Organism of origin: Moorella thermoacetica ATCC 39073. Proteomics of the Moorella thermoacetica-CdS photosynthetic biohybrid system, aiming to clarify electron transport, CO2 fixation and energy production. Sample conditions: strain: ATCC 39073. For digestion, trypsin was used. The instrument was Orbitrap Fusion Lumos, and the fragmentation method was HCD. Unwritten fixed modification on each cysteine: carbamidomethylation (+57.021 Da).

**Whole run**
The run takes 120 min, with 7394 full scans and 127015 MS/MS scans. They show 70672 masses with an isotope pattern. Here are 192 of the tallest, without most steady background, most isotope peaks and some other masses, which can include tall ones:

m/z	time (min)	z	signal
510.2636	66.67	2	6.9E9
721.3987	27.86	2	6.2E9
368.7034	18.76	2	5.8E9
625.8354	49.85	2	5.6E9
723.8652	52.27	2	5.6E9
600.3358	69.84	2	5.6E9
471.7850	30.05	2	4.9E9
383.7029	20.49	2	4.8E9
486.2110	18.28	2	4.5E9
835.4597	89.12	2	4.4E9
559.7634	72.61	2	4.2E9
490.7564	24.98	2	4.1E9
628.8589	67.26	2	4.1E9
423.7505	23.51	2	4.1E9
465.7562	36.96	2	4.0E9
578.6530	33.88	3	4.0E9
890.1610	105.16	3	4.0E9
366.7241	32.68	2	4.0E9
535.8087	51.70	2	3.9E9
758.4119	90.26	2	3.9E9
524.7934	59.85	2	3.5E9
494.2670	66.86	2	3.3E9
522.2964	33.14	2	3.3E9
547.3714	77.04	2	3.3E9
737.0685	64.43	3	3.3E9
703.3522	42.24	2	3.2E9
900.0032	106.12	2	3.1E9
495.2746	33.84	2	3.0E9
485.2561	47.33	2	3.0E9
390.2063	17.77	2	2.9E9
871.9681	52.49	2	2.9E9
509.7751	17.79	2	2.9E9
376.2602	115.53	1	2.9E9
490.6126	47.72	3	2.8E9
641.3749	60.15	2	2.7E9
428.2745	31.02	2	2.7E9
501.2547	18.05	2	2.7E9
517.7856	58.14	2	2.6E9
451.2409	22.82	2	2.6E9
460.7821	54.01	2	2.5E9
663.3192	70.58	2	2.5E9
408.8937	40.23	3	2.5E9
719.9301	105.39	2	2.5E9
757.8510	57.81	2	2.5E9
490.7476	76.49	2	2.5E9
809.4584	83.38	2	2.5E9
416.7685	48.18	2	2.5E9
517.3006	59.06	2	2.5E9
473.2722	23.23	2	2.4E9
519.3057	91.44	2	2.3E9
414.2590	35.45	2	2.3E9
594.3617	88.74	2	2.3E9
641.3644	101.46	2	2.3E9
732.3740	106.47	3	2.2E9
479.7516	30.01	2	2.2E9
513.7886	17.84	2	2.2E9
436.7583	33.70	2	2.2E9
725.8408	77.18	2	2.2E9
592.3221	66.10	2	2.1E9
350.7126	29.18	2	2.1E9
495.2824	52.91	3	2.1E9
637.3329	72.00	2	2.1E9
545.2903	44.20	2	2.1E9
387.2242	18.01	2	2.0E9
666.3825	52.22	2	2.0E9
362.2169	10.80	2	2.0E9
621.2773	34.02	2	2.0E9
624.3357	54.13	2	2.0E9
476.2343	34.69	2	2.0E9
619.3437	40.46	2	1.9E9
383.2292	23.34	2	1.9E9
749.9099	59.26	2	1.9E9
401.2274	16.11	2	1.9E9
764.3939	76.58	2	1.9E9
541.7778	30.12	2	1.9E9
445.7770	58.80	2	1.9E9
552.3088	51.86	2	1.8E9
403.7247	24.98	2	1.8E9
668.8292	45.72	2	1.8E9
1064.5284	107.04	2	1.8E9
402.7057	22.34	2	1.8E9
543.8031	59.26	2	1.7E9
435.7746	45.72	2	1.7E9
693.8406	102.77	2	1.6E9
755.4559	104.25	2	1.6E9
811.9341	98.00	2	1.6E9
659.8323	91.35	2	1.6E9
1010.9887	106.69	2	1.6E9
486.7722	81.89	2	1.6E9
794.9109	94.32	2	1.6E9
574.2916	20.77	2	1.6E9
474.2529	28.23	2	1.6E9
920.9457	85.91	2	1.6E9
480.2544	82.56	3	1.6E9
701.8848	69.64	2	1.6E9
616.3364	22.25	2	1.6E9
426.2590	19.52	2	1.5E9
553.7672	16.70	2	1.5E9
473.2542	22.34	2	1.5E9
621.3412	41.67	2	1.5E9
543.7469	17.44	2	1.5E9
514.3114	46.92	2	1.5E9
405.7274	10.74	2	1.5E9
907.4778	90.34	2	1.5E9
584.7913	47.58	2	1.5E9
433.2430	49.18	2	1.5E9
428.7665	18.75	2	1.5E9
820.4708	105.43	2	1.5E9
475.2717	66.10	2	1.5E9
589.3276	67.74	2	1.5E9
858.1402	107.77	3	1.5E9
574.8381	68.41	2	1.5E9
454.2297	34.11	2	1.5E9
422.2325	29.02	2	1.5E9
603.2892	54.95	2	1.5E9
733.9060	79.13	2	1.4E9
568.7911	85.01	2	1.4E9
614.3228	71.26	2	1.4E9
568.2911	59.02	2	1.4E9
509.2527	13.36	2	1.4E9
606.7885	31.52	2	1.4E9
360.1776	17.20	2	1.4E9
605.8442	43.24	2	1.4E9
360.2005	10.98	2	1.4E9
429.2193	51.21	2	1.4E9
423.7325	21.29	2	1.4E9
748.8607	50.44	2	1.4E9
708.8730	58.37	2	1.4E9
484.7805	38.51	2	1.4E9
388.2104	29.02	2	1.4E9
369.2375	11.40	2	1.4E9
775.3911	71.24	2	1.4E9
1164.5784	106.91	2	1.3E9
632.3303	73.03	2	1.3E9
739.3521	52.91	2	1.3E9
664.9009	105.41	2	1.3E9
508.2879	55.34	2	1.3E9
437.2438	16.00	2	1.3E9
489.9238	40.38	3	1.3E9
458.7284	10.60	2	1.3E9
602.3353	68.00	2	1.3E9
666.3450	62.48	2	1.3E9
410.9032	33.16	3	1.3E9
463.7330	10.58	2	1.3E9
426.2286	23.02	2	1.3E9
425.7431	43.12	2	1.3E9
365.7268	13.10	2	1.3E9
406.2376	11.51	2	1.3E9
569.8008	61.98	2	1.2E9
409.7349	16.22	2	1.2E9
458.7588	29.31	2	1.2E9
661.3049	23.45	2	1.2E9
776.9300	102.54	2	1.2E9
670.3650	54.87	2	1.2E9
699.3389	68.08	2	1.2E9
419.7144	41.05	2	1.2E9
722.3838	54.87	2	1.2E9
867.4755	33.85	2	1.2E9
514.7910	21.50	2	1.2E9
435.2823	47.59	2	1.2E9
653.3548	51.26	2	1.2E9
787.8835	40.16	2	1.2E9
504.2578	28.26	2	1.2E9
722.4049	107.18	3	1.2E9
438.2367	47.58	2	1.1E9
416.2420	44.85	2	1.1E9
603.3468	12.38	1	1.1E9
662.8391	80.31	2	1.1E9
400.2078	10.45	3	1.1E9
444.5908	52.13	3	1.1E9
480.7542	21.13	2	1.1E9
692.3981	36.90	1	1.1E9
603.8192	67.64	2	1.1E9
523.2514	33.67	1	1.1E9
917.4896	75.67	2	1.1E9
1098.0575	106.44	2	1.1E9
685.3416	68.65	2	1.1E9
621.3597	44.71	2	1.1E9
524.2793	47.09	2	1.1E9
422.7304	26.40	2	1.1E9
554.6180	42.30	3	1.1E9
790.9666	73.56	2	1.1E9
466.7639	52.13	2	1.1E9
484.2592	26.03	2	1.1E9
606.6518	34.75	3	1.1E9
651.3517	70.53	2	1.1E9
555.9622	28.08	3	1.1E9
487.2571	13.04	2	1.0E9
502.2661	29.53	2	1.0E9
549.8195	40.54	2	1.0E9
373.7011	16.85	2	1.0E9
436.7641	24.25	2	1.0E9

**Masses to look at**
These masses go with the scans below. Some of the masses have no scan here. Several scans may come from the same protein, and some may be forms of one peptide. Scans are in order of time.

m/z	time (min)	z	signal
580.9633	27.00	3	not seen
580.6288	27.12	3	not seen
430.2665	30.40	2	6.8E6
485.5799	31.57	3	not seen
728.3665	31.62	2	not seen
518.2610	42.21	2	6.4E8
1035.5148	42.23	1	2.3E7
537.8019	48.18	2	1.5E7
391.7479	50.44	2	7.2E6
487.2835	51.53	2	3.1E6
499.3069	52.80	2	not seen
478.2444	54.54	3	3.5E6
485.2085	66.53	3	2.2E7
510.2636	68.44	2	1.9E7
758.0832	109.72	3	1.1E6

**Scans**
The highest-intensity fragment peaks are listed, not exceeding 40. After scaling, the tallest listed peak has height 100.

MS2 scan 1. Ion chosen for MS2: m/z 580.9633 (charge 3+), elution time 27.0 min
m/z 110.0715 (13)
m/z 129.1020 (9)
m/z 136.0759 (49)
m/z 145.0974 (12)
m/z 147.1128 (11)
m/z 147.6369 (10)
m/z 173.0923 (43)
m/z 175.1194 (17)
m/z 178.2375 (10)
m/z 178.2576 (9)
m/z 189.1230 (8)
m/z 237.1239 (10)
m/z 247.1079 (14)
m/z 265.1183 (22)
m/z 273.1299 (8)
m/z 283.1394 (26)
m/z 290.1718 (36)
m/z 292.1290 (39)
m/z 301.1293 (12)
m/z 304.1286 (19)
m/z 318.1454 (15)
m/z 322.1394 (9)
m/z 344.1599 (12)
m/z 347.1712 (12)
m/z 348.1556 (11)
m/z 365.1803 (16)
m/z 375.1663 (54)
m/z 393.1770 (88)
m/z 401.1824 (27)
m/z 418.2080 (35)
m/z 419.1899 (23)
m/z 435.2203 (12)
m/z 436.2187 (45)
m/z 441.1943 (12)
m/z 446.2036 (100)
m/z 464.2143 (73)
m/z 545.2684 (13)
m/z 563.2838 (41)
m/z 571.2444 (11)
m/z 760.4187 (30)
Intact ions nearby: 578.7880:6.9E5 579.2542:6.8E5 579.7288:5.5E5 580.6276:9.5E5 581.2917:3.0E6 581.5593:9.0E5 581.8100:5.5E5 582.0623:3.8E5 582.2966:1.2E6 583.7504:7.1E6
Matched peaks:
110.0715 immonium H
175.1194 y1
441.1943 b7++
760.4187 y6
Rank 1: ERHESNQVTEELIR selected as M+1
Posterior probability: 0.60
Could also be: something unlisted (prob. 0.40)
Source protein: DNA topoisomerase I (Moth_0675, Q2RKN9), if the peptide is right

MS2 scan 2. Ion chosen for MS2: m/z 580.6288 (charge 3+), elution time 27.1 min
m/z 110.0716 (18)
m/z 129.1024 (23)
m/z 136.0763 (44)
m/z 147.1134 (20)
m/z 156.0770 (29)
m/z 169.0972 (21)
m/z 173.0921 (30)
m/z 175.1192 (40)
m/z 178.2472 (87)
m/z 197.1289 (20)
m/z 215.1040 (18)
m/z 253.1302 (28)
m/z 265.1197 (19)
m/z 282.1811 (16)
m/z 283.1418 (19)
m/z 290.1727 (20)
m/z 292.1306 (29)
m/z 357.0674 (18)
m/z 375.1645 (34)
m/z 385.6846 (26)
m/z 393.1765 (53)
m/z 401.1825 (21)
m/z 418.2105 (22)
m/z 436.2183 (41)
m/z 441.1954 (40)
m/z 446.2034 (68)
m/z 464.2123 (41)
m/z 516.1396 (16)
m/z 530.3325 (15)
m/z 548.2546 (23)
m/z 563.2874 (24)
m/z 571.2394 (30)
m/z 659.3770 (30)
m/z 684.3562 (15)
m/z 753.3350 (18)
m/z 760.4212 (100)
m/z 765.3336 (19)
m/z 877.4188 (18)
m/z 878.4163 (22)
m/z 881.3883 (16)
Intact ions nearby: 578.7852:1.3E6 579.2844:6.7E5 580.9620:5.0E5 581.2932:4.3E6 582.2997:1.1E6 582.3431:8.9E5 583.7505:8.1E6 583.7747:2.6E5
Matched peaks:
110.0716 immonium H
175.1192 y1
441.1954 b7++
530.3325 y4
659.3770 y5
753.3350 b6
760.4212 y6
881.3883 b7
Rank 1: ERHESNQVTEELIR
Posterior probability: 0.90
Source protein: DNA topoisomerase I (Moth_0675, Q2RKN9)

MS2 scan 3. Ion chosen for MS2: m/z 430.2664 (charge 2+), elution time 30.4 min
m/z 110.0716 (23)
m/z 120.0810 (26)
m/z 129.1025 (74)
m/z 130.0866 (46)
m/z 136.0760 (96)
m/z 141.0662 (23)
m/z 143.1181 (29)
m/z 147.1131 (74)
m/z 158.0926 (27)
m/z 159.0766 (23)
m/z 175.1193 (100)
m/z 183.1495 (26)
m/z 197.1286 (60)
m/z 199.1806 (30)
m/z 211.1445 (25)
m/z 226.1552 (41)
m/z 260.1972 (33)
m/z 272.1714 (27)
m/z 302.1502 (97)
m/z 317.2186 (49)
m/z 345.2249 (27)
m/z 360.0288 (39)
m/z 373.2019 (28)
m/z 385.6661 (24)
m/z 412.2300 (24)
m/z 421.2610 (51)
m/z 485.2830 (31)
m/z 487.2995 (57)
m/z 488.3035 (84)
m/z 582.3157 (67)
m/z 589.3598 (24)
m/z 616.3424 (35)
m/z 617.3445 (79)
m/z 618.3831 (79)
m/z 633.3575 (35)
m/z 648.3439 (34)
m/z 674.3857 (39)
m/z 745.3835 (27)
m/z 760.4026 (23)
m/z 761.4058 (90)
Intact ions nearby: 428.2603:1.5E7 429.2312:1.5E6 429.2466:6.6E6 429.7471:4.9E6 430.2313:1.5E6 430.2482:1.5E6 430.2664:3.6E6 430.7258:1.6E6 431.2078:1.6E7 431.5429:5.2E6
Matched peaks:
129.1025 y1-H2O
130.0866 y1-NH3
147.1131 y1
260.1972 y2
317.2186 y3
421.2610 precursor-H2O++
582.3157 b6-H2O
618.3831 y6
Rank 1: QLSTIGIK
Posterior probability: 0.99
Source protein: DNA topoisomerase I (Moth_0675, Q2RKN9)

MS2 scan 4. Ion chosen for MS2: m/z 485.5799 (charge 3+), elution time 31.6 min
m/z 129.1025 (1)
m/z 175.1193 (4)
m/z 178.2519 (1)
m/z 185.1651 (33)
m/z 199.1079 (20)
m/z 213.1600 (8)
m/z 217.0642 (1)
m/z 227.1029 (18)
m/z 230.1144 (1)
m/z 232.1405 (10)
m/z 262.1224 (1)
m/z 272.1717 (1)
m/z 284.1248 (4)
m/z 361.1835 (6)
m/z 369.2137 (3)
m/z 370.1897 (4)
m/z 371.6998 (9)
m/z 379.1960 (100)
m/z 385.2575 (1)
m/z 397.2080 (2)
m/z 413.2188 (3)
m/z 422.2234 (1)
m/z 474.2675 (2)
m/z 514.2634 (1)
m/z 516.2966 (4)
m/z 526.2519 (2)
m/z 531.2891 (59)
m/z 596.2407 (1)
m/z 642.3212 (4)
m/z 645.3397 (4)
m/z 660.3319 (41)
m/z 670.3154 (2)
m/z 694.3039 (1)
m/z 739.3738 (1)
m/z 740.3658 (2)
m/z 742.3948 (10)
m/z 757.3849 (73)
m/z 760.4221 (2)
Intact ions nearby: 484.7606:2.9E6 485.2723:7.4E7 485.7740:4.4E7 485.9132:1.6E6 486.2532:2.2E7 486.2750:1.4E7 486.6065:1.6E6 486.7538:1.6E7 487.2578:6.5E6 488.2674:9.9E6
Against scan 2, this peptide measures about 285.15 Da lighter. Recurring here: scan 2's y1 and y6. Shifted by that mass: that scan's b7 to 596.2407 (b5 here).
Matched peaks:
175.1193 y1
596.2407 b5
742.3948 y6-H2O
760.4221 y6
Rank 1: HESNQVTEELIR
Posterior probability: 0.90
Source protein: DNA topoisomerase I (Moth_0675, Q2RKN9)
Probable co-eluting peptide: LVPEGIEGR, 2+, precursor 485.27. Ions: b2 213.1600, y2 232.1405, y3 361.1835, y4 474.2675, y5 531.2891, y6 660.3319, y7 757.3849

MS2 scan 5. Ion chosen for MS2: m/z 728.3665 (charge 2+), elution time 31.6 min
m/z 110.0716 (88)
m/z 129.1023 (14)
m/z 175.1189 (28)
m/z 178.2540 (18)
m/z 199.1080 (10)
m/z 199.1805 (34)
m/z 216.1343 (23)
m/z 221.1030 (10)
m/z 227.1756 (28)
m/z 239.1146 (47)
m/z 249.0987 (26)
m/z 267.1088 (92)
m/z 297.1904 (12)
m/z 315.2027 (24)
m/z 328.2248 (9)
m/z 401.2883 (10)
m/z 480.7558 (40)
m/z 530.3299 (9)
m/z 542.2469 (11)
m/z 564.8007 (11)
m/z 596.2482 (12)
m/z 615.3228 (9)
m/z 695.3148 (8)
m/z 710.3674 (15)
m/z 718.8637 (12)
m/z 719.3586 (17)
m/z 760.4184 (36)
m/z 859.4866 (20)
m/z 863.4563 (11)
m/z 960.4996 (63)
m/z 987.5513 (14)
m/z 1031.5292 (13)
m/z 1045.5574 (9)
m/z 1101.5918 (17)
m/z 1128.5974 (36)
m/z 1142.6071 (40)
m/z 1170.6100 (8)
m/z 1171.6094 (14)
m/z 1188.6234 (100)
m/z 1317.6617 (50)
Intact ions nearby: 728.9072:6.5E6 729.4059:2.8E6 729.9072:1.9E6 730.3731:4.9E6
Matched peaks:
110.0716 immonium H
175.1189 y1
199.1805 internal LI-CO
227.1756 internal LI
239.1146 a2
249.0987 b2-H2O
267.1088 b2
401.2883 y3
530.3299 y4
596.2482 b5
695.3148 b6
718.8637 precursor-H2O++
719.3586 precursor-NH3++
760.4184 y6
859.4866 y7
987.5513 y8
1101.5918 y9
1170.6100 y10-H2O
1171.6094 y10-NH3
1188.6234 y10
1317.6617 y11
Rank 1: HESNQVTEELIR selected as M+1
Posterior probability: 0.99
Source protein: DNA topoisomerase I (Moth_0675, Q2RKN9)

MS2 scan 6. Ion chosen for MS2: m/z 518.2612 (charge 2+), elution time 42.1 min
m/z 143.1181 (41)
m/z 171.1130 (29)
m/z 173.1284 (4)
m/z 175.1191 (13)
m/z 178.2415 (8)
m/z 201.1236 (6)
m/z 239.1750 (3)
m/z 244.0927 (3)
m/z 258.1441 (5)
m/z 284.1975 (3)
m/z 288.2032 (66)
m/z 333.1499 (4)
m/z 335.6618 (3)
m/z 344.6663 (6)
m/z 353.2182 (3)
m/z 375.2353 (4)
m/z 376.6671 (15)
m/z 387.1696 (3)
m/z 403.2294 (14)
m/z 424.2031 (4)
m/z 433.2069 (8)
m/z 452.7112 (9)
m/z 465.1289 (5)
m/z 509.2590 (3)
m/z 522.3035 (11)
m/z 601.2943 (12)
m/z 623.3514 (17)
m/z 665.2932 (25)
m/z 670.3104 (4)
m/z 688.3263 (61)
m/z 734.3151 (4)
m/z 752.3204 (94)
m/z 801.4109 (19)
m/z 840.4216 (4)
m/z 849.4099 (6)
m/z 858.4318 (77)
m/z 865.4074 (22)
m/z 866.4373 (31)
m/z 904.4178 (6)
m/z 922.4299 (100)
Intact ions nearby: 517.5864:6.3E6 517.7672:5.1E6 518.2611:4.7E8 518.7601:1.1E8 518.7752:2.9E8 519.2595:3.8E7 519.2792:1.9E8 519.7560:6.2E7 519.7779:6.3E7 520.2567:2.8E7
Matched peaks:
143.1181 a2
171.1130 b2
173.1284 internal LS-CO
175.1191 y1
201.1236 internal LS
258.1441 internal GLS
284.1975 b3
288.2032 y2
333.1499 y5++
344.6663 y6-CH4SO++
353.2182 b4-H2O
376.6671 y6++
403.2294 y3
424.2031 y7-H2O++
433.2069 y7++
452.7112 y8-H2O++
465.1289 internal SM[+15.9949]DD
509.2590 precursor-H2O++
601.2943 y5-CH4SO
665.2932 y5
688.3263 y6-CH4SO
734.3151 y6-H2O
752.3204 y6
801.4109 y7-CH4SO
858.4318 y8-CH4SO
865.4074 y7
904.4178 y8-H2O
922.4299 y8
Rank 1: IGLSM[+15.9949]DDLR
Posterior probability: 0.99
Source protein: D-xylose-binding periplasmic protein (Moth_2022, Q2RGX1)
Probable co-eluting peptide: GINETFTVR, 2+, precursor 518.78. Ions: y3 375.2353, y4 522.3035, y5 623.3514, y7 866.4373

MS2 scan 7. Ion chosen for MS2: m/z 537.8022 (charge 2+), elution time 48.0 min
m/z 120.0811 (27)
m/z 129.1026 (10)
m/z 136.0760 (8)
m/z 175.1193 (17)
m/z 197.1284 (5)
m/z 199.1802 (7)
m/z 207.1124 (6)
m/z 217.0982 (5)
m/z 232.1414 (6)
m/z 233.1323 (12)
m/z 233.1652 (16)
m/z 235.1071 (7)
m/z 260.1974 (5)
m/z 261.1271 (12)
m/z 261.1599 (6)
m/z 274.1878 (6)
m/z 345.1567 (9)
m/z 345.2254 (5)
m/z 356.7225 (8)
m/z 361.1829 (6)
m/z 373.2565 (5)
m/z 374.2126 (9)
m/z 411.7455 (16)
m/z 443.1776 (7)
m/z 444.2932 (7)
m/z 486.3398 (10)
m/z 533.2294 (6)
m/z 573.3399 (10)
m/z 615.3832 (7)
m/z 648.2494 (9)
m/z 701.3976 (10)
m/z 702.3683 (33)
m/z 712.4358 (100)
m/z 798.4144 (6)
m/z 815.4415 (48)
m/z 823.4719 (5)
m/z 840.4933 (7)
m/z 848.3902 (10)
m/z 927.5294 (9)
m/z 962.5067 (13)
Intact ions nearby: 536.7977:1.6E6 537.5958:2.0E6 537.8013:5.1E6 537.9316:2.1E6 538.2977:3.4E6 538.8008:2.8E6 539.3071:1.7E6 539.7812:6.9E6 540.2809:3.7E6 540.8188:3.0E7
Matched peaks:
120.0811 immonium F
175.1193 y1
207.1124 a2
217.0982 b2-H2O
235.1071 b2
274.1878 y2
345.1567 b3-H2O
356.7225 y6++
373.2565 y3
411.7455 y7-H2O++
486.3398 y4
615.3832 y5
712.4358 y6
823.4719 y7-NH3
840.4933 y7
927.5294 y8
Rank 1: FSQPELVVR
Posterior probability: 0.99
Source protein: DNA topoisomerase I (Moth_0675, Q2RKN9)

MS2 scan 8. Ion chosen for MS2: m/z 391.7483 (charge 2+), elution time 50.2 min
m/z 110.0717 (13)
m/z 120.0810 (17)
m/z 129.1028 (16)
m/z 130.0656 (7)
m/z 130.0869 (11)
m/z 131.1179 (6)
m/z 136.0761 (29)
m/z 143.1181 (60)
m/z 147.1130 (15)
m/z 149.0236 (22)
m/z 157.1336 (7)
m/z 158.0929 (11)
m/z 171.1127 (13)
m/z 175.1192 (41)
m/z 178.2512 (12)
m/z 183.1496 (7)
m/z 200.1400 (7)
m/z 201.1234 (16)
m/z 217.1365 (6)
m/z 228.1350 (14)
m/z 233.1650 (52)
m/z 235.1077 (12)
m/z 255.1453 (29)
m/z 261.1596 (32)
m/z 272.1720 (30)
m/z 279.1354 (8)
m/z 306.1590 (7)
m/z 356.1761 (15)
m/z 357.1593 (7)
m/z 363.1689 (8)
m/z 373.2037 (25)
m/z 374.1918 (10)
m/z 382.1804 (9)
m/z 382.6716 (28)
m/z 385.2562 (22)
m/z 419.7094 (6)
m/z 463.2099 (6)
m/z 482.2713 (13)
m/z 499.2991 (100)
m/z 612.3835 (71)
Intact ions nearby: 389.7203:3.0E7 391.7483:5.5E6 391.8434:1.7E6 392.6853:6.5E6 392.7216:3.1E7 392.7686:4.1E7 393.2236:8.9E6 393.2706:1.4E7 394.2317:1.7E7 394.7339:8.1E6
Matched peaks:
143.1181 a2
158.0929 y1-NH3
171.1127 b2
175.1192 y1
200.1400 internal IN-CO
228.1350 internal IN
255.1453 y2-NH3
272.1720 y2
385.2562 y3
482.2713 y4-NH3
499.2991 y4
612.3835 y5
Rank 1: GLINIPR
Posterior probability: 0.99
Source protein: DNA topoisomerase I (Moth_0675, Q2RKN9)

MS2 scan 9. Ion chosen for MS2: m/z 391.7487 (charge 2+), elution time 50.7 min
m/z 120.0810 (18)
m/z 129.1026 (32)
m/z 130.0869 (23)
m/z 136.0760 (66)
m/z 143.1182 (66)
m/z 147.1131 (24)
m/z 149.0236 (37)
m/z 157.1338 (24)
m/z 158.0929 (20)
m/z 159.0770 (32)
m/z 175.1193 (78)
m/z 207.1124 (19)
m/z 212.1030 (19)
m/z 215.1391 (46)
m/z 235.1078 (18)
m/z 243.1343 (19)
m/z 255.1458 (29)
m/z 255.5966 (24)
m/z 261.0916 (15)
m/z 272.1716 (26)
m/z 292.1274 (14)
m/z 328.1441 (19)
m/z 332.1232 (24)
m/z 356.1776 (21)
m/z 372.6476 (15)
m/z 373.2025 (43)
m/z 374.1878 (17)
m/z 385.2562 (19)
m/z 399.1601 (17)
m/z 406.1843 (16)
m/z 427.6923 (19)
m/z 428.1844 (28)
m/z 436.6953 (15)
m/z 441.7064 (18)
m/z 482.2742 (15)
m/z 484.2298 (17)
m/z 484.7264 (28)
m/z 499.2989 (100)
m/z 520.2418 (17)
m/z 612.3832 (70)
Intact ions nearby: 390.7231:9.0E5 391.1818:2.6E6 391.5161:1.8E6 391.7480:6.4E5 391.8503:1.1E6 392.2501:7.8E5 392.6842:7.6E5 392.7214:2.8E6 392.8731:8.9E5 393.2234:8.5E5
The same precursor as scan 8 and at about the same time. Shared peaks include that scan's y1, y2, y3, y4 and y5.
Matched peaks:
143.1182 a2
158.0929 y1-NH3
175.1193 y1
255.1458 y2-NH3
272.1716 y2
385.2562 y3
482.2742 y4-NH3
499.2989 y4
612.3832 y5
Rank 1: GLINIPR
Posterior probability: 0.99
Source protein: DNA topoisomerase I (Moth_0675, Q2RKN9)

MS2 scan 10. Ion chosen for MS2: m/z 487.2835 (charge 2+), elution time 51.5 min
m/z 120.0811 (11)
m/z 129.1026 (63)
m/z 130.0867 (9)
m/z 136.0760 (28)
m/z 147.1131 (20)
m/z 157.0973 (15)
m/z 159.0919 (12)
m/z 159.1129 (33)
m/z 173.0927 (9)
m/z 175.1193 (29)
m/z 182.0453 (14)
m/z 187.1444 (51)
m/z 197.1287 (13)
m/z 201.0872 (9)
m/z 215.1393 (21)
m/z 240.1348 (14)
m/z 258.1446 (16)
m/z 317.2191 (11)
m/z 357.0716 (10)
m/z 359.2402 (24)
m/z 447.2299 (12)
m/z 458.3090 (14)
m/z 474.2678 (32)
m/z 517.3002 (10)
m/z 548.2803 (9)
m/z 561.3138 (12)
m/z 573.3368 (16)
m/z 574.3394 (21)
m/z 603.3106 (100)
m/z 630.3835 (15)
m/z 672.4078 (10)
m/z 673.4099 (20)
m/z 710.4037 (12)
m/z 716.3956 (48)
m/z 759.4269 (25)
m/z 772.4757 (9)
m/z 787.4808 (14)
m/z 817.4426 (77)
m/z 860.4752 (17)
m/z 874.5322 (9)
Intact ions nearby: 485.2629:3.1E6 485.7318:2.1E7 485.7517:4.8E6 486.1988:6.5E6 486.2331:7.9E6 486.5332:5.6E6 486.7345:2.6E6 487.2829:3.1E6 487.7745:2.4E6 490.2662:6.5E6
Matched peaks:
129.1026 y1-H2O
130.0867 y1-NH3
147.1131 y1
187.1444 a2
197.1287 b2-H2O
215.1393 b2
517.3002 y5
630.3835 y6
759.4269 y7
860.4752 y8
Rank 1: LTELADALK
Posterior probability: 0.99
Source protein: DNA topoisomerase I (Moth_0675, Q2RKN9)
Probable co-eluting peptide: GVTLEDIAR, 2+, precursor 487.27. Ions: b2 157.0973, y1 175.1193, b3 258.1446, y3 359.2402, y4 474.2678, y5 603.3106, y6 716.3956, y7 817.4426

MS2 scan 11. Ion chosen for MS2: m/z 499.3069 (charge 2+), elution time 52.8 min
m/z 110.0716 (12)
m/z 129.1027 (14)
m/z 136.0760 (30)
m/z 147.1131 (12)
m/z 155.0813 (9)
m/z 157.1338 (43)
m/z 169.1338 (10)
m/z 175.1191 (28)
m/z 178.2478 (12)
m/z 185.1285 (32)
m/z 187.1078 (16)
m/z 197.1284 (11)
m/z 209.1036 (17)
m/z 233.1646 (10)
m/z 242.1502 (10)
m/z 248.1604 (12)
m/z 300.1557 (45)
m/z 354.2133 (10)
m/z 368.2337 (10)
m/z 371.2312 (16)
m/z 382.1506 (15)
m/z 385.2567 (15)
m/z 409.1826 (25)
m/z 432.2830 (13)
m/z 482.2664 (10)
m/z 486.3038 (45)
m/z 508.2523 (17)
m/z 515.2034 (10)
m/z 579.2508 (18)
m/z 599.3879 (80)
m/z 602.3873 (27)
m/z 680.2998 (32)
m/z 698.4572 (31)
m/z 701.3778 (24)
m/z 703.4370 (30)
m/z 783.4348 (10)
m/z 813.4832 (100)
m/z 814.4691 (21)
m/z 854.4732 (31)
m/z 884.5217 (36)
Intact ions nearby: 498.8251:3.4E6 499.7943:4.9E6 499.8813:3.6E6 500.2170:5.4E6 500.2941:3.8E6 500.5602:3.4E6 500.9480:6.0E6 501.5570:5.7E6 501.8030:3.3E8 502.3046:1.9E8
Matched peaks:
157.1338 a2
175.1191 y1
185.1285 b2
300.1557 b3
368.2337 y3-NH3
385.2567 y3
486.3038 y4
599.3879 y5
698.4572 y6
813.4832 y7
884.5217 y8
Rank 1: LADVITPLR
Posterior probability: 0.99
Source protein: DNA topoisomerase I (Moth_0675, Q2RKN9)

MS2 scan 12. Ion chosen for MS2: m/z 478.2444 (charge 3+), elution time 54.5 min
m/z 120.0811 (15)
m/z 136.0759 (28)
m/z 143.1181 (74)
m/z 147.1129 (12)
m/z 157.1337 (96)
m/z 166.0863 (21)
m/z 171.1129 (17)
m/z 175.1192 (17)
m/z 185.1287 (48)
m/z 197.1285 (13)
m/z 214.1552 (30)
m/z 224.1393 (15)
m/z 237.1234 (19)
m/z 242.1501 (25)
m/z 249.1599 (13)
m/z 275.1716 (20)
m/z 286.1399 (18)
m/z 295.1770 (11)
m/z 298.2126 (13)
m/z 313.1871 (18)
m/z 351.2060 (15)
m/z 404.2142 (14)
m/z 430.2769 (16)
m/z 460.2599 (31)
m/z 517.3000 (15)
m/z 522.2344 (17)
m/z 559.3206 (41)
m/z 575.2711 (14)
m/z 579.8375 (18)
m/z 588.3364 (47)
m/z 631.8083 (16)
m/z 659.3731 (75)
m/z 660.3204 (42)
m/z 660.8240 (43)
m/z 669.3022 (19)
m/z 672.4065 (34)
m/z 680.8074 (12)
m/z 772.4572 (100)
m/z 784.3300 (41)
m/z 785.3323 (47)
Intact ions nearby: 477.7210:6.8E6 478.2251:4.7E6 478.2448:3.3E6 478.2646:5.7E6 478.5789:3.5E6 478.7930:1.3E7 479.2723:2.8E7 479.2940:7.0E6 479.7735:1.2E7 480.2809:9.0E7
Against scan 6, this peptide measures about 397.20 Da heavier. Shared peaks include that scan's b2 and y1. Shifted by that mass, divided by the ion's charge: that scan's y6++ to 575.2711 (y9++ here), y7++ to 631.8083 (y10++ here).
Matched peaks:
143.1181 a2
171.1129 b2
175.1192 y1
351.2060 y5++
575.2711 y9++
631.8083 y10++
660.3204 y11++
660.8240 y11++ 13C
Rank 1: IGLSMDDLRQER
Posterior probability: 0.85
Could also be: something unlisted (prob. 0.15)
Source protein: D-xylose-binding periplasmic protein (Moth_2022, Q2RGX1)
Probable co-eluting peptide: AILAALEAGK, 2+, precursor 478.79. Ions: y1 147.1129, b2 185.1287, y3 275.1716, b3 298.2126, y4 404.2142, y5 517.3000, y6 588.3364, y7 659.3731, y8 772.4572

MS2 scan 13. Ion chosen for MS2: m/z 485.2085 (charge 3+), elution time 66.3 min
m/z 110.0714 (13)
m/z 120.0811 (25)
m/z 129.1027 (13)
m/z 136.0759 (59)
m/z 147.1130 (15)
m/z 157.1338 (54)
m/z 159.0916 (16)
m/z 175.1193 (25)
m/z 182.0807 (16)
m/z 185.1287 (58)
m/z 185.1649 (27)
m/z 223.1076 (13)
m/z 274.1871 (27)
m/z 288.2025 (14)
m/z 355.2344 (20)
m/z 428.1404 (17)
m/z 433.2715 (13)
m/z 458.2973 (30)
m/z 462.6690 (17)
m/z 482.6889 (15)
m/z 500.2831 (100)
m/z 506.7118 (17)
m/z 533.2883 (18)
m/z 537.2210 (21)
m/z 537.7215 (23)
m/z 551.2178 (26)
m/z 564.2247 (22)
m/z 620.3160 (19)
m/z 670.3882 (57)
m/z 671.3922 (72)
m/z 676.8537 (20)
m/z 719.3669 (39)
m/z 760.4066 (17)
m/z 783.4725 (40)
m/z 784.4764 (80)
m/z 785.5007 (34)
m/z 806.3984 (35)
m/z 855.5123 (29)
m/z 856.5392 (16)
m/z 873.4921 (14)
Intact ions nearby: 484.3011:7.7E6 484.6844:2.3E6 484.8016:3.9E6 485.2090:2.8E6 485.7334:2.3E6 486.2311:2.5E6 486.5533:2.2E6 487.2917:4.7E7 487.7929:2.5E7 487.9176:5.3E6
Matched peaks: nothing assigned
Rank 1: unidentified

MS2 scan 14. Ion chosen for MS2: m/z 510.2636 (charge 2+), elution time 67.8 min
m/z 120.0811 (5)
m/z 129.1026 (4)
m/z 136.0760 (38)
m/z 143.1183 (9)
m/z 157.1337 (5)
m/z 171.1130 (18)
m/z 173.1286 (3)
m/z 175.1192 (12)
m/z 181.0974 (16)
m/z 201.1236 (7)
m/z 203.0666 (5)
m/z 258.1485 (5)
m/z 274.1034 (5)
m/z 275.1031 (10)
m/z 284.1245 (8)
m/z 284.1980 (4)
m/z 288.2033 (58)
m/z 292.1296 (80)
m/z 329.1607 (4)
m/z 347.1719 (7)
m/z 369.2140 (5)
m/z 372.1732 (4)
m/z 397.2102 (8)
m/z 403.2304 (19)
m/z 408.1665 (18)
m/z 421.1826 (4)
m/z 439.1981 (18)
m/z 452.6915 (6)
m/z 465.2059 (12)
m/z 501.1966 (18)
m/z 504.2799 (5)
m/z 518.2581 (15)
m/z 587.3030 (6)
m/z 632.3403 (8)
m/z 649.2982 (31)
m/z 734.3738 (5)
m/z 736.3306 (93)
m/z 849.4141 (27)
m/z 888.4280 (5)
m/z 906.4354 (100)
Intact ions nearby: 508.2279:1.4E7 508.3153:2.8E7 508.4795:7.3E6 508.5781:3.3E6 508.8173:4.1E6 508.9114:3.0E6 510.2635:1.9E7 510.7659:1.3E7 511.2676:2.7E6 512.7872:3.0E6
Against scan 6, this peptide measures about 16.00 Da lighter. Recurring here: scan 6's b2, b3, y1, y2 and y3. Shifted by that mass: scan 6's y5 to 649.2982, y6 to 736.3306, y7 to 849.4141, y8 to 906.4354.
Matched peaks:
143.1183 a2
171.1130 b2
173.1286 internal LS-CO
175.1192 y1
201.1236 internal LS
284.1980 b3
288.2033 y2
403.2304 y3
518.2581 y4
649.2982 y5
736.3306 y6
849.4141 y7
888.4280 y8-H2O
906.4354 y8
Rank 1: IGLSMDDLR
Posterior probability: 0.99
Source protein: D-xylose-binding periplasmic protein (Moth_2022, Q2RGX1)

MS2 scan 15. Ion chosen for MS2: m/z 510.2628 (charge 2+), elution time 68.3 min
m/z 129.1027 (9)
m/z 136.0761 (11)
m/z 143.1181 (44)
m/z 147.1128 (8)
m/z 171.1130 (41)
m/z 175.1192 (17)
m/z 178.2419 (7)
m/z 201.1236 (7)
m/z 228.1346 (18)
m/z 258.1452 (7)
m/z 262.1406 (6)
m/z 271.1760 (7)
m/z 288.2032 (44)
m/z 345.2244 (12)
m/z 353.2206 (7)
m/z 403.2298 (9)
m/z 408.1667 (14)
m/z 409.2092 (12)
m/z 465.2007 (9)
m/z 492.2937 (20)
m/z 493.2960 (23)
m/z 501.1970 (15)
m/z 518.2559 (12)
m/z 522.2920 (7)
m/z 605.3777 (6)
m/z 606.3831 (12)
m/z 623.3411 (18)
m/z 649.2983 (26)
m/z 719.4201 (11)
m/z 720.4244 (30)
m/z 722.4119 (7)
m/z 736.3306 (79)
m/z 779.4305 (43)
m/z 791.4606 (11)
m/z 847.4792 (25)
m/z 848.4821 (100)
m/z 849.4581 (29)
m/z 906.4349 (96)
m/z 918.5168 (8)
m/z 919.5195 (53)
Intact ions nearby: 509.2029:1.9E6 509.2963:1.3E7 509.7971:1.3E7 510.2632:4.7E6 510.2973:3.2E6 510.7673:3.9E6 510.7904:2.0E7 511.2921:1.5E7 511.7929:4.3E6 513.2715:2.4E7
Same precursor as scan 14 and at about the same time. The peaks in common include scan 14's b2, y1, y2, y3, y4, y5, y6 and y8.
Matched peaks:
143.1181 a2
171.1130 b2
175.1192 y1
201.1236 internal LS
258.1452 internal GLS
271.1760 y2-NH3
288.2032 y2
353.2206 b4-H2O
403.2298 y3
518.2559 y4
649.2983 y5
736.3306 y6
906.4349 y8
Rank 1: IGLSMDDLR
Posterior probability: 0.99
Source protein: D-xylose-binding periplasmic protein (Moth_2022, Q2RGX1)
Probable co-eluting peptide: VAGANLFGLR, 2+, precursor 509.29. Ions: b3 228.1346, y3 345.2244, y4 492.2937, y5 605.3777, y6 719.4201, y8 847.4792, y9 918.5168

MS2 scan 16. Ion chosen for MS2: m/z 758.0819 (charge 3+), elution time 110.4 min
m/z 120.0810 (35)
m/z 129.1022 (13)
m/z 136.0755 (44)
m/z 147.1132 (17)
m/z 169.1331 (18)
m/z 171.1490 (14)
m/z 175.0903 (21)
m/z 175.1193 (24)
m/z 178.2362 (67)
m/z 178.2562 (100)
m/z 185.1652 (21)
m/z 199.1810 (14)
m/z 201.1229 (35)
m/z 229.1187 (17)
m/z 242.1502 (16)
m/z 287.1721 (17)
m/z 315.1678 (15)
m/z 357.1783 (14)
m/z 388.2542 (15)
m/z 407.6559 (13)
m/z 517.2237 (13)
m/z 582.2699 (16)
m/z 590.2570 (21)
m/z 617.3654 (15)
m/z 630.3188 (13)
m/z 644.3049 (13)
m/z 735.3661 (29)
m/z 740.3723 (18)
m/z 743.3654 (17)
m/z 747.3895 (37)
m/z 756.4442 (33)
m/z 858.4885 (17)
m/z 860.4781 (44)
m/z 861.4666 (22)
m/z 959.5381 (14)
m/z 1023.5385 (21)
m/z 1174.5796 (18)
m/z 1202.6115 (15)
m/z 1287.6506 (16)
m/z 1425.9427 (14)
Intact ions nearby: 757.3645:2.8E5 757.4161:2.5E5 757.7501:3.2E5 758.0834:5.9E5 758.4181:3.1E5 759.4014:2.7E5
Matched peaks: nothing assigned
Rank 1: no reliable match

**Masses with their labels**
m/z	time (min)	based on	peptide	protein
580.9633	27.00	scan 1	ERHESNQVTEELIR selected as M+1 (uncertain)	DNA topoisomerase I (Q2RKN9), if the peptide is right
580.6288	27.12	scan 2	ERHESNQVTEELIR	DNA topoisomerase I (Q2RKN9)
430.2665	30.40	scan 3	QLSTIGIK	DNA topoisomerase I (Q2RKN9)
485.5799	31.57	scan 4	HESNQVTEELIR	DNA topoisomerase I (Q2RKN9)
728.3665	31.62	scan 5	HESNQVTEELIR selected as M+1	DNA topoisomerase I (Q2RKN9)
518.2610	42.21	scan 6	IGLSM[+15.9949]DDLR	D-xylose-binding periplasmic protein (Q2RGX1)
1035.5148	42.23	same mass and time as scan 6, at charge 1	IGLSM[+15.9949]DDLR	D-xylose-binding periplasmic protein (Q2RGX1)
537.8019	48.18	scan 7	FSQPELVVR	DNA topoisomerase I (Q2RKN9)
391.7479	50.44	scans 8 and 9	GLINIPR	DNA topoisomerase I (Q2RKN9)
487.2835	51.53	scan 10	LTELADALK	DNA topoisomerase I (Q2RKN9)
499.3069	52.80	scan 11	LADVITPLR	DNA topoisomerase I (Q2RKN9)
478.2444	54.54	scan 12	IGLSMDDLRQER	D-xylose-binding periplasmic protein (Q2RGX1)
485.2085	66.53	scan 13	unassigned	-
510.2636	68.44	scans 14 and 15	IGLSMDDLR	D-xylose-binding periplasmic protein (Q2RGX1)
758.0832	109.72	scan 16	unassigned	-

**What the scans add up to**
- Scans 2, 3, 4, 5, 7, 8, 9, 10 and 11: 7 peptides of DNA topoisomerase I (Moth_0675, Q2RKN9). These scans cover residues 828-836, 851-872, 911-919, 943-951 and 989-995 of its 1041 residues. Scan 1 may belong here too.
- Scans 6, 12, 14 and 15: 2 peptides of D-xylose-binding periplasmic protein (Moth_2022, Q2RGX1). These scans cover residues 51-62 of its 381 residues.